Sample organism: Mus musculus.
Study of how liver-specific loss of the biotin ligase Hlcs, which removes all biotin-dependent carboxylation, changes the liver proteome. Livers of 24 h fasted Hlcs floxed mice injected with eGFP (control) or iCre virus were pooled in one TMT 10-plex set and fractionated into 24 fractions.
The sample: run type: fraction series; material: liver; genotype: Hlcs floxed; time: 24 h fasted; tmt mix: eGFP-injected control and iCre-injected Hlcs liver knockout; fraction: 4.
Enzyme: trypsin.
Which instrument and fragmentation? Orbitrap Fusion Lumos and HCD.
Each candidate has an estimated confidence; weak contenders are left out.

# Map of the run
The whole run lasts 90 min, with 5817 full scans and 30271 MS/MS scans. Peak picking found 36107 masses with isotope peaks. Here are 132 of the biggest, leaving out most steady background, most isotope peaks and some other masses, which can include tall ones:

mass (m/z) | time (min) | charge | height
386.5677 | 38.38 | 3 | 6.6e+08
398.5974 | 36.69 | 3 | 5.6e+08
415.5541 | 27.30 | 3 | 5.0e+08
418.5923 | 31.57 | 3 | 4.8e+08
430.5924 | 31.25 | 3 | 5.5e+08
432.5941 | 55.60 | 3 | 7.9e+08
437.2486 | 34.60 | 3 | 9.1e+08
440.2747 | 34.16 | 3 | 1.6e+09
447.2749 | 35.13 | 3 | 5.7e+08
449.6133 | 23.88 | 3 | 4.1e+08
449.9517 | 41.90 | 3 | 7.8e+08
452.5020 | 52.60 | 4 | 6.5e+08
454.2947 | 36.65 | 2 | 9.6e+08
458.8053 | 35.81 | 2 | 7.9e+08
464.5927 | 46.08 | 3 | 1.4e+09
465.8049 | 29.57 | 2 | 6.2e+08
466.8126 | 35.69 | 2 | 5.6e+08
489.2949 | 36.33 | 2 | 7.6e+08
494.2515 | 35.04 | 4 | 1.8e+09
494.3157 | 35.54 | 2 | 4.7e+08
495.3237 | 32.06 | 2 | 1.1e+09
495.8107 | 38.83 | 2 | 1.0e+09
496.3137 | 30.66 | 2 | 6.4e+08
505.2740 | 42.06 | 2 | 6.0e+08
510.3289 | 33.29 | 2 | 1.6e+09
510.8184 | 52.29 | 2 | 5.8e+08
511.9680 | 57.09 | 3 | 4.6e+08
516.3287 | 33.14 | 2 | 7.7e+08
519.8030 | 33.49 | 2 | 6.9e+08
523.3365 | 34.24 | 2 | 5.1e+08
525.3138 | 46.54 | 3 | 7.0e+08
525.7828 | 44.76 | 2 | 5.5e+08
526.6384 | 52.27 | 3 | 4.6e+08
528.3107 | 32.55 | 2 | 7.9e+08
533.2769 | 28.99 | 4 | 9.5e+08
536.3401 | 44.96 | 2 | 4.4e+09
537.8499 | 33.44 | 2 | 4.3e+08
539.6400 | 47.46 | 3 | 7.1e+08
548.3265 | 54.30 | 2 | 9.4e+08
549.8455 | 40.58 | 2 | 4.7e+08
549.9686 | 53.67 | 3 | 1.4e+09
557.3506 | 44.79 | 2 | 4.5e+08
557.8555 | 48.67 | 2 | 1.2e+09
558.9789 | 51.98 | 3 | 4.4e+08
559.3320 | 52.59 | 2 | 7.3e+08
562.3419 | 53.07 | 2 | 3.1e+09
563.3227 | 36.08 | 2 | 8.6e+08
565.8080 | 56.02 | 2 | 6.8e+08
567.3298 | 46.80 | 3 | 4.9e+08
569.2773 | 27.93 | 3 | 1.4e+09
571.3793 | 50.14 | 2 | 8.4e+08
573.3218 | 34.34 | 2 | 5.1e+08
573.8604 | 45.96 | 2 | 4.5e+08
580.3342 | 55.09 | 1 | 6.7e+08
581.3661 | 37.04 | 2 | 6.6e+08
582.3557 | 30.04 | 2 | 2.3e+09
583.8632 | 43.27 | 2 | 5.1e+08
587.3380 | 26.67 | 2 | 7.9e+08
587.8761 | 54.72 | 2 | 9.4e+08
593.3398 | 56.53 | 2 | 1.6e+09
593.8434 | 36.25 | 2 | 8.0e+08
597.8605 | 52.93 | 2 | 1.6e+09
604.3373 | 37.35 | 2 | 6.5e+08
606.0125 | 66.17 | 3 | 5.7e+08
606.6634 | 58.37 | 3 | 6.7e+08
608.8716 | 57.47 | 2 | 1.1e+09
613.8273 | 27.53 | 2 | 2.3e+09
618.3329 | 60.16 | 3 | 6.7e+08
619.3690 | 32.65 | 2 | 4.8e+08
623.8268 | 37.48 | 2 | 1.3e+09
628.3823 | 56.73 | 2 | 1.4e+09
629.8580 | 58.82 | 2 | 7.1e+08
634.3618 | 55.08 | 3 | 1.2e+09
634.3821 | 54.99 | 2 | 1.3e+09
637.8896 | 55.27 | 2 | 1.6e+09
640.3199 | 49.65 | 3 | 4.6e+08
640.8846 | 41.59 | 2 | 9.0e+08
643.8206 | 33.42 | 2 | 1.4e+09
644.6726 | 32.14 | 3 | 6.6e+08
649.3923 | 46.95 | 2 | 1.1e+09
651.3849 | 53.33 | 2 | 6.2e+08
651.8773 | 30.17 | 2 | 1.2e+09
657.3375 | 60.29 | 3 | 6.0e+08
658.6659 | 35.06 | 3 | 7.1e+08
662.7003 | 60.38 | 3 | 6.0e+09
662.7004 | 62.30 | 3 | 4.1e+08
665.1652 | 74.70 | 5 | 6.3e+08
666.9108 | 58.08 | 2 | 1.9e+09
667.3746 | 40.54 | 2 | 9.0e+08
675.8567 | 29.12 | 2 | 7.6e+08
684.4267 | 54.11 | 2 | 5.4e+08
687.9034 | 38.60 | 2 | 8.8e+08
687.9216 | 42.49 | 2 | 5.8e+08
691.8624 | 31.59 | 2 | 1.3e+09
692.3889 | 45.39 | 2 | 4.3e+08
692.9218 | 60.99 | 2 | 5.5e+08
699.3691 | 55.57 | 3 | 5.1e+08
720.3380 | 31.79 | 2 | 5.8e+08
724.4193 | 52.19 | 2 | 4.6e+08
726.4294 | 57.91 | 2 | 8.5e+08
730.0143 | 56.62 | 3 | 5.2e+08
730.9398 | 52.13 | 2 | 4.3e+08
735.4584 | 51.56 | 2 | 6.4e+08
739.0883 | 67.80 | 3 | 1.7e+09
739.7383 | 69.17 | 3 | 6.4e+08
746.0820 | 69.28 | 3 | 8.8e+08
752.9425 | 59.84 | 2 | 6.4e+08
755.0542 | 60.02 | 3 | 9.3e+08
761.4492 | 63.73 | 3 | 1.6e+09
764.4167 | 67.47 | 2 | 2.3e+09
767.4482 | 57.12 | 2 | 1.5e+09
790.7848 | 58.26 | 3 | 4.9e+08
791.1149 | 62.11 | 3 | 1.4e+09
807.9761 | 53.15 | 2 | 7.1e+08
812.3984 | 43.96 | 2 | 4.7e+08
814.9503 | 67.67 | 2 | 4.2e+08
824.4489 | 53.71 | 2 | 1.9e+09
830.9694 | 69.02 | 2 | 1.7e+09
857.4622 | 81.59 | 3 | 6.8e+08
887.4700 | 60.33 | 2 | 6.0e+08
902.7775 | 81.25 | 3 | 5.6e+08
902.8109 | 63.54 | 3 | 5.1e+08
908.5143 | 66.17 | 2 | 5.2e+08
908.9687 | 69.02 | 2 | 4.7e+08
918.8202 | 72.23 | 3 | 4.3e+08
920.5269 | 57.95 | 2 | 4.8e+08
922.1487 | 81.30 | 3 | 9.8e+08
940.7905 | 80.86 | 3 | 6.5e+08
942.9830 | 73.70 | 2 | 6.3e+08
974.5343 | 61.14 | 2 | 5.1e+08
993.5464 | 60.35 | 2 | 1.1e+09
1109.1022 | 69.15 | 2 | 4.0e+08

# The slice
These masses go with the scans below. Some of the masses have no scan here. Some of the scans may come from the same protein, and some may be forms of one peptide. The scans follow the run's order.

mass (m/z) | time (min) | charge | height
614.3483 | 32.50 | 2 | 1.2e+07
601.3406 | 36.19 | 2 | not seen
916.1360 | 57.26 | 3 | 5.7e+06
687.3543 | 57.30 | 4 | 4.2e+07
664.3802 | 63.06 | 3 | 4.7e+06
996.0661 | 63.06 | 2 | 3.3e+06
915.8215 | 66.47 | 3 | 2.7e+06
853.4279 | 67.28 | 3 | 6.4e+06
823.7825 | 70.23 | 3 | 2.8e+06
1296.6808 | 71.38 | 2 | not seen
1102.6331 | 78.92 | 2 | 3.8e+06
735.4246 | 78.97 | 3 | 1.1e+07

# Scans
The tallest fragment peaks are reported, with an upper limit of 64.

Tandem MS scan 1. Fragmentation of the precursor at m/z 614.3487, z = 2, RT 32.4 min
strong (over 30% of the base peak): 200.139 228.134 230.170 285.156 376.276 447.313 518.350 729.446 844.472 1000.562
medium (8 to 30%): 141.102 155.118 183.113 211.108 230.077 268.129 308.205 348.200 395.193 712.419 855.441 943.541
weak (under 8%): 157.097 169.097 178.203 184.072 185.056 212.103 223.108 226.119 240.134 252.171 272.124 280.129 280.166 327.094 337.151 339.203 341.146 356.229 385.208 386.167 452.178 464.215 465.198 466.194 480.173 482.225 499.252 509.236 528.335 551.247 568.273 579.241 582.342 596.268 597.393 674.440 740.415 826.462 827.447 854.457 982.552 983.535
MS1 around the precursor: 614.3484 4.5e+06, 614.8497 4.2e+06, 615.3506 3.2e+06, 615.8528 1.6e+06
Assignments: [(141.102, "int(PA-CO)"), (157.097, "int(GV)"), (169.097, "int(PA)"), (200.139, "a2"), (211.108, "b2-NH3"), (212.103, "int(NP)"), (228.134, "b2"), (230.077, "int(DN)"), (230.170, "whole tag"), (240.134, "int(PAA)"), (268.129, "b3-NH3"), (272.124, "int(GVD)"), (285.156, "b3"), (376.276, "y1"), (385.208, "int(IGVD)"), (386.167, "int(GVDN)"), (447.313, "y2"), (482.225, "b5-NH3"), (499.252, "b5"), (518.350, "y3"), (596.268, "b6-NH3"), (597.393, "y4-H2O"), (712.419, "y5-NH3"), (729.446, "y5"), (826.462, "y6-H2O"), (827.447, "y6-NH3"), (844.472, "y6"), (943.541, "y7"), (982.552, "y8-H2O"), (983.535, "y8-NH3"), (1000.562, "y8")]
Putative peptide: NIGVDNPAAK(+229.16)
Confidence: 0.99
Alternatives: none close

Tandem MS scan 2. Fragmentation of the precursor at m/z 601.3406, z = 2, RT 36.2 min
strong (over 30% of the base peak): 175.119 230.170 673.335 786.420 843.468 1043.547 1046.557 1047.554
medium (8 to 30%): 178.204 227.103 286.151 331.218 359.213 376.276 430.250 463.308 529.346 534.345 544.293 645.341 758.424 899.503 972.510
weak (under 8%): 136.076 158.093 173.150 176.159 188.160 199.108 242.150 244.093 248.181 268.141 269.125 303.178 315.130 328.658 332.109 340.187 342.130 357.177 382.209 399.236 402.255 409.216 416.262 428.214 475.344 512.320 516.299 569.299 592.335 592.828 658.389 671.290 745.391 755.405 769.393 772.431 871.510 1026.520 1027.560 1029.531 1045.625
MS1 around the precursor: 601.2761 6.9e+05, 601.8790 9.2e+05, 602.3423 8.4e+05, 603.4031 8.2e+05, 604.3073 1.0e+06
Assignments: [(158.093, "y1-NH3"), (175.119, "y1"), (230.170, "whole tag"), (242.150, "int(LQ)"), (244.093, "int(NE)"), (286.151, "y2-NH3"), (303.178, "y2"), (315.130, "int(ANE)"), (331.218, "a1"), (357.177, "int(NEI)"), (359.213, "b1"), (399.236, "y3-NH3"), (402.255, "a2"), (416.262, "y3"), (428.214, "int(ANEI)"), (430.250, "b2"), (512.320, "y4-NH3"), (516.299, "a3"), (529.346, "y4"), (544.293, "b3"), (592.335, "precursor-H2O++"), (592.828, "precursor-NH3++"), (645.341, "a4"), (658.389, "y5"), (673.335, "b4"), (755.405, "y6-NH3"), (758.424, "a5"), (769.393, "b5-NH3"), (772.431, "y6"), (786.420, "b5"), (843.468, "y7"), (871.510, "a6"), (899.503, "b6"), (1027.560, "b7")]
Putative peptide: (+229.16)-EANEILQR
Confidence: 0.99
Alternatives: none close

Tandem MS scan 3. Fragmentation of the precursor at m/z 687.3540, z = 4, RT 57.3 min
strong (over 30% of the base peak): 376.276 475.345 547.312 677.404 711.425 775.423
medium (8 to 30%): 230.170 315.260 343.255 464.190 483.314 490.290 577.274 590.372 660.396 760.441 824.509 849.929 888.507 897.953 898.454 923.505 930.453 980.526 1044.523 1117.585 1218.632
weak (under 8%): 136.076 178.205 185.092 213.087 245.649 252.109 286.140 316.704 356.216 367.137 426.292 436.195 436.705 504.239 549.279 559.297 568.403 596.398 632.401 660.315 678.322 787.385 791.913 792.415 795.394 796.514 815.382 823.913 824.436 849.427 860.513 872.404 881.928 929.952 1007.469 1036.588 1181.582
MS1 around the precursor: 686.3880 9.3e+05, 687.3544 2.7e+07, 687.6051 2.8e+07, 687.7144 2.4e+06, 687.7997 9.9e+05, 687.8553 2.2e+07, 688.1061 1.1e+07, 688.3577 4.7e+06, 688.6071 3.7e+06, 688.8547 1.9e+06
Assignments: [(136.076, "imm(Y)"), (185.092, "int(PD-CO)"), (213.087, "int(PD)"), (230.170, "whole tag"), (252.109, "int(GGH)"), (286.140, "int(GLD)"), (315.260, "a1"), (343.255, "b1"), (367.137, "int(DGGH)"), (376.276, "y1"), (426.292, "b2-CH4SO"), (464.190, "int(PDGGH)"), (475.345, "y2"), (483.314, "b3-CH4SO"), (490.290, "b2"), (547.312, "b3"), (577.274, "int(PDGGHL)"), (590.372, "y3"), (596.398, "b4-CH4SO"), (632.401, "a4"), (660.396, "b4"), (677.404, "y4"), (711.425, "b5-CH4SO"), (760.441, "y5-CH4SO"), (775.423, "b5"), (791.913, "y13-CH4SO++"), (792.415, "y13-CH4SO++ 13C"), (823.913, "y13++"), (824.436, "y5"), (824.509, "b6-CH4SO"), (860.513, "a6"), (888.507, "b6"), (897.953, "y15-CH4SO++"), (898.454, "y15-CH4SO++ 13C"), (923.505, "y6-CH4SO"), (929.952, "y15++"), (930.453, "y15++ 13C"), (980.526, "y7-CH4SO"), (1036.588, "b8-CH4SO"), (1044.523, "y7"), (1117.585, "y8-CH4SO"), (1181.582, "y8"), (1218.632, "y9-CH4SO")]
Putative peptide: (+229.16)-IM(+15.99)GLDLPDGGHLTHGYM(+15.99)SDVK(+229.16)
Confidence: 0.99
Alternatives: none close

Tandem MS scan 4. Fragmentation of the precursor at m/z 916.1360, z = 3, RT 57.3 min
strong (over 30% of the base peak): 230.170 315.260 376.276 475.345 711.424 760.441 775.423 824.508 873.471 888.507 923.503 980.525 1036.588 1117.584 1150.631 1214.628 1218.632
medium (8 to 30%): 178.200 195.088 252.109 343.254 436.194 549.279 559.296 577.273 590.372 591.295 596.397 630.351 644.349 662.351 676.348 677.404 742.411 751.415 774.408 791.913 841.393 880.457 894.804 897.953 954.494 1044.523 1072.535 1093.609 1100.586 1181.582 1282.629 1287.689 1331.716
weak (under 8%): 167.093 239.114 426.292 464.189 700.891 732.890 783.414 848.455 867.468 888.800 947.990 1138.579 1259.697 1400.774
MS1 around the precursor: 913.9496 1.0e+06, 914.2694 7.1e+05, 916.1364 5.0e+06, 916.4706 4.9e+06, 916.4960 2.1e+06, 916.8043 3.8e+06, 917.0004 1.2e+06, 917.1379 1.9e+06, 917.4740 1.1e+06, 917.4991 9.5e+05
The same neutral mass as scan 3, in a different charge state and at about the same time. Shared peaks include scan 3's b5, b6, y1, y2, y3, y4, y7 and y8.
Assignments: [(230.170, "whole tag"), (252.109, "int(GGH)"), (315.260, "a1"), (343.254, "b1"), (376.276, "y1"), (426.292, "b2-CH4SO"), (464.189, "int(PDGGH)"), (475.345, "y2"), (559.296, "y8-CH4SO++"), (577.273, "int(PDGGHL)"), (590.372, "y3"), (591.295, "y8++"), (596.397, "b4-CH4SO"), (676.348, "b11++"), (677.404, "y4"), (711.424, "b5-CH4SO"), (732.890, "b12++"), (760.441, "y5-CH4SO"), (774.408, "b13-H2O++"), (775.423, "b5"), (783.414, "b13++"), (824.508, "b6-CH4SO"), (880.457, "b15++"), (888.507, "b6"), (894.804, "precursor-CH4SO+++"), (923.503, "y6-CH4SO"), (980.525, "y7-CH4SO"), (1036.588, "b8-CH4SO"), (1044.523, "y7"), (1093.609, "b9-CH4SO"), (1100.586, "b8"), (1117.584, "y8-CH4SO"), (1150.631, "b10-CH4SO"), (1181.582, "y8"), (1214.628, "b10"), (1218.632, "y9-CH4SO"), (1282.629, "y9"), (1287.689, "b11-CH4SO"), (1331.716, "y10-CH4SO"), (1400.774, "b12-CH4SO")]
Putative peptide: (+229.16)-IM(+15.99)GLDLPDGGHLTHGYM(+15.99)SDVK(+229.16)
Confidence: 0.99
Alternatives: none close

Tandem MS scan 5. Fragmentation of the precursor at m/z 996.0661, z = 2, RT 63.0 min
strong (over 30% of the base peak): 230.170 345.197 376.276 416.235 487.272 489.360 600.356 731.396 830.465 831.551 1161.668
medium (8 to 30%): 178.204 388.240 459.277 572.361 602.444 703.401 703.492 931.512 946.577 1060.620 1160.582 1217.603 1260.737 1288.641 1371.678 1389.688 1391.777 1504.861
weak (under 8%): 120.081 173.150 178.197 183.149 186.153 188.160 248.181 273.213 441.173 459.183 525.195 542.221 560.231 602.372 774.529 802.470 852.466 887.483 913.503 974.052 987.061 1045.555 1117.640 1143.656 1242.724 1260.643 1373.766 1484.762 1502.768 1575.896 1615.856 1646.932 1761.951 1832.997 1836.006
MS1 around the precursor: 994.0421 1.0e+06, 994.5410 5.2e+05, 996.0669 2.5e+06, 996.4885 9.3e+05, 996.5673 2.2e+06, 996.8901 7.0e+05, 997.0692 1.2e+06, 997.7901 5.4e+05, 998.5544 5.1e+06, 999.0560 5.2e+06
Assignments: [(230.170, "whole tag"), (345.197, "b1"), (376.276, "y1"), (388.240, "a2"), (416.235, "b2"), (459.277, "a3"), (487.272, "b3"), (489.360, "y2"), (572.361, "a4"), (600.356, "b4"), (602.444, "y3"), (703.401, "a5"), (703.492, "y4"), (731.396, "b5"), (774.529, "y5"), (802.470, "a6"), (830.465, "b6"), (831.551, "y6"), (913.503, "b7-H2O"), (931.512, "b7"), (946.577, "y7"), (987.061, "precursor-H2O++"), (1045.555, "b8"), (1060.620, "y8"), (1143.656, "y9-H2O"), (1160.582, "b9"), (1161.668, "y9"), (1217.603, "b10"), (1242.724, "y10-H2O"), (1260.643, "a11"), (1260.737, "y10"), (1288.641, "b11"), (1371.678, "b12-H2O"), (1373.766, "y11-H2O"), (1389.688, "b12"), (1391.777, "y11"), (1484.762, "b13-H2O"), (1502.768, "b13"), (1504.861, "y12"), (1575.896, "y13"), (1615.856, "b14"), (1646.932, "y14")]
Putative peptide: (+229.16)-DAALMVTNDGATILK(+229.16)
Confidence: 0.99
Alternatives: none close

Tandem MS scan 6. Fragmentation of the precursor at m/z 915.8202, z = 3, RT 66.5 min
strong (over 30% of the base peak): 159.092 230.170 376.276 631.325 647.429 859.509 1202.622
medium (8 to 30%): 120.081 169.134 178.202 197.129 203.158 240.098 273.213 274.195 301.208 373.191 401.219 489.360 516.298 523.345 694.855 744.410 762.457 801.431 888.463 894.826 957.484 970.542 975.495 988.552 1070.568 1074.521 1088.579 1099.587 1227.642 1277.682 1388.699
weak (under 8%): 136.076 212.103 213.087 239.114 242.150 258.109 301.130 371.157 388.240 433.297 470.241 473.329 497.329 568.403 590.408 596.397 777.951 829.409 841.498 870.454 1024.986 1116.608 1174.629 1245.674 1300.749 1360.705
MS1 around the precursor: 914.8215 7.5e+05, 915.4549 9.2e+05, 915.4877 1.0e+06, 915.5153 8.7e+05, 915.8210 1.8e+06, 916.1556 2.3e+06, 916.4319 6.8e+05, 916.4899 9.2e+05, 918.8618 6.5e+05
Assignments: [(159.092, "imm(W)"), (213.087, "int(PD)"), (230.170, "whole tag"), (240.098, "int(QE-H2O)"), (242.150, "int(LQ)"), (258.109, "int(QE)"), (273.213, "a1"), (301.130, "int(NW)"), (301.208, "b1"), (371.157, "int(PDGT)"), (376.276, "y1"), (388.240, "b2"), (489.360, "y2"), (516.298, "b3"), (590.408, "y3"), (631.325, "b4"), (647.429, "y4"), (744.410, "b5"), (762.457, "y5"), (801.431, "b6"), (841.498, "y6-H2O"), (859.509, "y6"), (870.454, "b7-H2O"), (888.463, "b7"), (957.484, "b8-H2O"), (970.542, "y7-H2O"), (975.495, "b8"), (988.552, "y7"), (1070.568, "b9-H2O"), (1088.579, "b9"), (1099.587, "y8-NH3"), (1116.608, "y8"), (1174.629, "a10"), (1202.622, "b10"), (1227.642, "y9-NH3"), (1360.705, "a11"), (1388.699, "b11")]
Putative peptide: (+229.16)-ASQDIGSSLNWLQQEPDGTIK(+229.16)
Confidence: 0.99
Alternatives: none close

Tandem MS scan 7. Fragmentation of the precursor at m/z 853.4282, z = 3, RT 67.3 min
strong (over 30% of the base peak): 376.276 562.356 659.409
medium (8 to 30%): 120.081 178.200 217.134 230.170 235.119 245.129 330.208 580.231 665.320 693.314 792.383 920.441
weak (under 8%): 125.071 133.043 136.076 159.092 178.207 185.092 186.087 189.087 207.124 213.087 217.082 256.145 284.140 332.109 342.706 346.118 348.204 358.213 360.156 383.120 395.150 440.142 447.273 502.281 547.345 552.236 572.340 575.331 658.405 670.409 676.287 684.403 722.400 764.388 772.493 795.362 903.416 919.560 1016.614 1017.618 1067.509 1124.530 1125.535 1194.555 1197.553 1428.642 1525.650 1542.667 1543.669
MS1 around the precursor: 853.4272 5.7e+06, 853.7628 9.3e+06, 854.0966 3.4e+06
Assignments: [(120.081, "imm(F)"), (133.043, "imm(C(cam))"), (159.092, "imm(W)"), (185.092, "int(DP-CO)"), (186.087, "b2"), (189.087, "int(ST)"), (207.124, "int(PH-CO)"), (213.087, "int(DP)"), (217.082, "int(TD)"), (217.134, "int(PF-CO)"), (230.170, "whole tag"), (235.119, "int(PH)"), (245.129, "int(PF)"), (256.145, "int(PW-CO)"), (284.140, "int(PW)"), (330.208, "y3++"), (332.109, "int(TDD)"), (346.118, "b3"), (348.204, "int(PHI)"), (358.213, "int(PFL)"), (360.156, "int(DPF)"), (376.276, "y1"), (395.150, "int(C(+57.02)PH)"), (447.273, "int(PHIV)"), (552.236, "a5"), (562.356, "y2"), (575.331, "int(PHIVQ)"), (580.231, "b5"), (659.409, "y3"), (665.320, "a6"), (676.287, "b6-NH3"), (693.314, "b6"), (722.400, "int(PHIVQF)"), (764.388, "a7"), (772.493, "y4"), (792.383, "b7"), (903.416, "b8-NH3"), (919.560, "y5"), (920.441, "b8"), (1016.614, "y6"), (1017.618, "y6 13C"), (1067.509, "b9"), (1124.530, "b10"), (1125.535, "b10 13C"), (1525.650, "b14-NH3"), (1542.667, "b14"), (1543.669, "b14 13C")]
Putative peptide: ANC(+57.02)PHIVQFGSTDDPFLPWK(+229.16)
Confidence: 0.99
Alternatives: none close

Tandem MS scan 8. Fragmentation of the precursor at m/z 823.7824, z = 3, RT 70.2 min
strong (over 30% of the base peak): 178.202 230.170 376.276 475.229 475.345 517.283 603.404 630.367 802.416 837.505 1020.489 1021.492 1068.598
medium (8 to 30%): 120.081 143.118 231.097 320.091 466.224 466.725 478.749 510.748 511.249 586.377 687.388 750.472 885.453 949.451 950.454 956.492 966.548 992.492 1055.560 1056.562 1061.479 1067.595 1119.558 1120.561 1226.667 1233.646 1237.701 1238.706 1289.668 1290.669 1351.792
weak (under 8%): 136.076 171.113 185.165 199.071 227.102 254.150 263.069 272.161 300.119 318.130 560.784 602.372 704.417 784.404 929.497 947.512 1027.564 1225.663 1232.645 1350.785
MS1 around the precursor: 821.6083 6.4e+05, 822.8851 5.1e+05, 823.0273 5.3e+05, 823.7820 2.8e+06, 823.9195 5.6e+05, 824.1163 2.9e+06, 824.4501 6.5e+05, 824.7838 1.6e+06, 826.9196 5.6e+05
Assignments: [(120.081, "imm(F)"), (143.118, "int(IG-CO)"), (171.113, "int(IG)"), (230.170, "whole tag"), (231.097, "int(TE)"), (254.150, "int(GTI-H2O)"), (263.069, "int(DM(+15.99))"), (272.161, "int(GTI)"), (300.119, "int(TES-H2O)"), (318.130, "int(TES)"), (320.091, "int(GDM(+15.99))"), (376.276, "y1"), (475.345, "y2"), (517.283, "b3"), (586.377, "y3-NH3"), (602.372, "a4"), (603.404, "y3"), (630.367, "b4"), (687.388, "b5"), (750.472, "y4"), (784.404, "b6-H2O"), (802.416, "b6"), (837.505, "y5"), (885.453, "b7-CH4SO"), (949.451, "b7"), (950.454, "b7 13C"), (956.492, "b8-CH4SO"), (966.548, "y6"), (992.492, "a8"), (1020.489, "b8"), (1021.492, "b8 13C"), (1027.564, "y17++"), (1055.560, "b9-CH4SO"), (1056.562, "b9-CH4SO 13C"), (1067.595, "y7"), (1068.598, "y7 13C"), (1119.558, "b9"), (1225.663, "b11-CH4SO"), (1226.667, "b11-CH4SO 13C"), (1232.645, "b10"), (1237.701, "y9"), (1238.706, "y9 13C"), (1289.668, "b11"), (1350.785, "y10")]
Putative peptide: (+229.16)-EGTIGDM(+15.99)AVLGITESFQVK(+229.16)
Confidence: 0.99
Alternatives: none close

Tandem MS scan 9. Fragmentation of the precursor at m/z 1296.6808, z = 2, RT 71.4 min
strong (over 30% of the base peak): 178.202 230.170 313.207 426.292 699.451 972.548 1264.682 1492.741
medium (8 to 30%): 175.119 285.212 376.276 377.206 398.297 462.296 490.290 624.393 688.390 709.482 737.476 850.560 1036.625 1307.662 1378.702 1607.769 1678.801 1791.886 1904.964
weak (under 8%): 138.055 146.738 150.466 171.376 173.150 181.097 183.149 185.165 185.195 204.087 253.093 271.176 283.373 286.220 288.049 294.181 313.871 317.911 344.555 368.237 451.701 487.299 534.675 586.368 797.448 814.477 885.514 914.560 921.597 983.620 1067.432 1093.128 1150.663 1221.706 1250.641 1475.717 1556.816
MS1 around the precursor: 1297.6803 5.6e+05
Assignments: [(175.119, "y1"), (230.170, "whole tag"), (271.176, "y2-NH3"), (377.206, "b1"), (426.292, "b2-CH4SO"), (462.296, "a2"), (487.299, "y4"), (490.290, "b2"), (586.368, "y5"), (624.393, "b4-CH4SO"), (688.390, "b4"), (699.451, "y6"), (737.476, "b5-CH4SO"), (797.448, "y7-NH3"), (814.477, "y7"), (850.560, "b6-CH4SO"), (885.514, "y8"), (914.560, "b6"), (921.597, "b7-CH4SO"), (972.548, "y9"), (1036.625, "b8-CH4SO"), (1150.663, "b9-CH4SO"), (1221.706, "b10-CH4SO"), (1250.641, "y11"), (1264.682, "precursor-CH4SO++"), (1307.662, "y12"), (1378.702, "y13"), (1475.717, "y14-NH3"), (1492.741, "y14"), (1556.816, "b13-CH4SO"), (1607.769, "y15"), (1678.801, "y16"), (1791.886, "y17"), (1904.964, "y18")]
Putative peptide: (+229.16)-M(+15.99)LPTIIADNAGYDSADLVAQLR
Confidence: 0.99
Alternatives: none close

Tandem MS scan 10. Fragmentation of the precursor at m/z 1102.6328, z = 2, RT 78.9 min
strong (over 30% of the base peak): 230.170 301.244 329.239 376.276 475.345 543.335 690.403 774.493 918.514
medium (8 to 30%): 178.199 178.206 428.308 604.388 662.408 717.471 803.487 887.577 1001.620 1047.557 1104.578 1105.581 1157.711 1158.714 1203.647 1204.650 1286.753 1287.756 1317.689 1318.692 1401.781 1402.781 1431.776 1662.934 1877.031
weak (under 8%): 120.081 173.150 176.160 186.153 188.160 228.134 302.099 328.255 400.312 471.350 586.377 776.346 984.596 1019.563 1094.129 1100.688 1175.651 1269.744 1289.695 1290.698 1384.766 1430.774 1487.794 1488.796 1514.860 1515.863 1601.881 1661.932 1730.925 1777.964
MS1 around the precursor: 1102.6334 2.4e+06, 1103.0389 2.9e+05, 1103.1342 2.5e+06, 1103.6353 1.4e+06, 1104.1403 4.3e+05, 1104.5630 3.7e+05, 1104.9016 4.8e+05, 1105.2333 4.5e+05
Assignments: [(120.081, "imm(F)"), (228.134, "int(NI)"), (230.170, "whole tag"), (301.244, "a1"), (302.099, "int(DEG)"), (329.239, "b1"), (376.276, "y1"), (400.312, "a2"), (428.308, "b2"), (475.345, "y2"), (543.335, "b3"), (586.377, "y3-H2O"), (604.388, "y3"), (662.408, "a4"), (690.403, "b4"), (717.471, "y4"), (774.493, "y5"), (803.487, "b5"), (887.577, "y6"), (918.514, "b6"), (984.596, "y7-NH3"), (1001.620, "y7"), (1019.563, "a7"), (1047.557, "b7"), (1094.129, "precursor-NH3++"), (1100.688, "y8"), (1104.578, "b8"), (1105.581, "b8 13C"), (1157.711, "y9"), (1158.714, "y9 13C"), (1175.651, "a9"), (1203.647, "b9"), (1204.650, "b9 13C"), (1286.753, "y10"), (1289.695, "a10"), (1290.698, "a10 13C"), (1317.689, "b10"), (1318.692, "b10 13C"), (1401.781, "y11"), (1402.781, "a11"), (1430.774, "b11"), (1487.794, "b12"), (1514.860, "y12"), (1661.932, "y13")]
Putative peptide: (+229.16)-VVDFIDEGVNIGLEVK(+229.16)
Confidence: 0.99
Alternatives: none close

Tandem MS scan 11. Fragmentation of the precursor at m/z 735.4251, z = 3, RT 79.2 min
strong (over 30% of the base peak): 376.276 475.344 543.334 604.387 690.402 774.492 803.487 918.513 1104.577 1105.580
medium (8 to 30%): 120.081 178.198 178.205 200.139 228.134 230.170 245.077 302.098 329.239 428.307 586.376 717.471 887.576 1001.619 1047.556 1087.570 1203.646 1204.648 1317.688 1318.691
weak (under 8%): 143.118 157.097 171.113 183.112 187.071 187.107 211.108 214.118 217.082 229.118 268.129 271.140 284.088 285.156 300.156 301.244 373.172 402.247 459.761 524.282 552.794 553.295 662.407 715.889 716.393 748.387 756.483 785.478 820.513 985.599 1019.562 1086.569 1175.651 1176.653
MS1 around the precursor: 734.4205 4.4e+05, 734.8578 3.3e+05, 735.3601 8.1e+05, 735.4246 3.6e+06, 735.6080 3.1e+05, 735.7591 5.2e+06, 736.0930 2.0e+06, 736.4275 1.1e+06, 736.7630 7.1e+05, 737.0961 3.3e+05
Same neutral mass as scan 10, at another charge and at about the same time. The peaks in common include that scan's b10, y1, y2, y3, y4, y5, y6 and y7.
Assignments: [(120.081, "imm(F)"), (143.118, "int(IG-CO)"), (157.097, "int(GV)"), (171.113, "int(IG)"), (187.071, "int(EG)"), (200.139, "int(NI-CO)"), (214.118, "int(VN)"), (217.082, "int(DE-CO)"), (228.134, "int(NI)"), (229.118, "int(ID)"), (230.170, "whole tag"), (245.077, "int(DE)"), (271.140, "int(GVN)"), (284.088, "int(DEG-H2O)"), (285.156, "int(NIG)"), (300.156, "int(GLE)"), (301.244, "a1"), (302.098, "int(DEG)"), (329.239, "b1"), (376.276, "y1"), (428.307, "b2"), (475.344, "y2"), (543.334, "b3"), (586.376, "y3-H2O"), (604.387, "y3"), (662.407, "a4"), (690.402, "b4"), (717.471, "y4"), (756.483, "y5-H2O"), (774.492, "y5"), (785.478, "b5-H2O"), (803.487, "b5"), (887.576, "y6"), (918.513, "b6"), (1001.619, "y7"), (1019.562, "a7"), (1047.556, "b7"), (1086.569, "b8-H2O"), (1104.577, "b8"), (1105.580, "b8 13C"), (1175.651, "a9"), (1176.653, "a9 13C"), (1203.646, "b9"), (1204.648, "b9 13C"), (1317.688, "b10"), (1318.691, "b10 13C")]
Putative peptide: (+229.16)-VVDFIDEGVNIGLEVK(+229.16)
Confidence: 0.99
Alternatives: none close

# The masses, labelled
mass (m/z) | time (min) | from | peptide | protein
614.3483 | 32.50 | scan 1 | NIGVDNPAAK(+229.16) | Cct2
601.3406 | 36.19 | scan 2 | (+229.16)-EANEILQR | Impdh2 (or a close relative)
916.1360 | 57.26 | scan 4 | (+229.16)-IM(+15.99)GLDLPDGGHLTHGYM(+15.99)SDVK(+229.16) | Shmt2
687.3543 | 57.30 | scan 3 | (+229.16)-IM(+15.99)GLDLPDGGHLTHGYM(+15.99)SDVK(+229.16) | Shmt2
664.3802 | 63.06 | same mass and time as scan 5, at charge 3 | (+229.16)-DAALMVTNDGATILK(+229.16) | Cct2
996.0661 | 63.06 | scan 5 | (+229.16)-DAALMVTNDGATILK(+229.16) | Cct2
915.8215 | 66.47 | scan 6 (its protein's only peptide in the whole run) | (+229.16)-ASQDIGSSLNWLQQEPDGTIK(+229.16) | Wgn-scFv (rests on one peptide)
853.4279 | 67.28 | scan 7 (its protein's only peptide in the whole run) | ANC(+57.02)PHIVQFGSTDDPFLPWK(+229.16) | Rbbp9 (rests on one peptide)
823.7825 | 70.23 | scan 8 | (+229.16)-EGTIGDM(+15.99)AVLGITESFQVK(+229.16) | Cct2
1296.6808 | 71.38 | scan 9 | (+229.16)-M(+15.99)LPTIIADNAGYDSADLVAQLR | Cct2
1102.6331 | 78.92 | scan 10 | (+229.16)-VVDFIDEGVNIGLEVK(+229.16) | Shmt2
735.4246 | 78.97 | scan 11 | (+229.16)-VVDFIDEGVNIGLEVK(+229.16) | Shmt2

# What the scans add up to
- Scans 1, 5, 8 and 9: 4 peptides of T-complex protein 1 subunit beta (Cct2, P80314). These scans cover residues 58-82, 445-466 and 482-500 of its 535 residues.
- Scans 3, 4, 10 and 11: 2 peptides of Serine hydroxymethyltransferase, mitochondrial (Shmt2, Q9CZN7). These scans cover residues 161-181 and 444-459 of its 504 residues.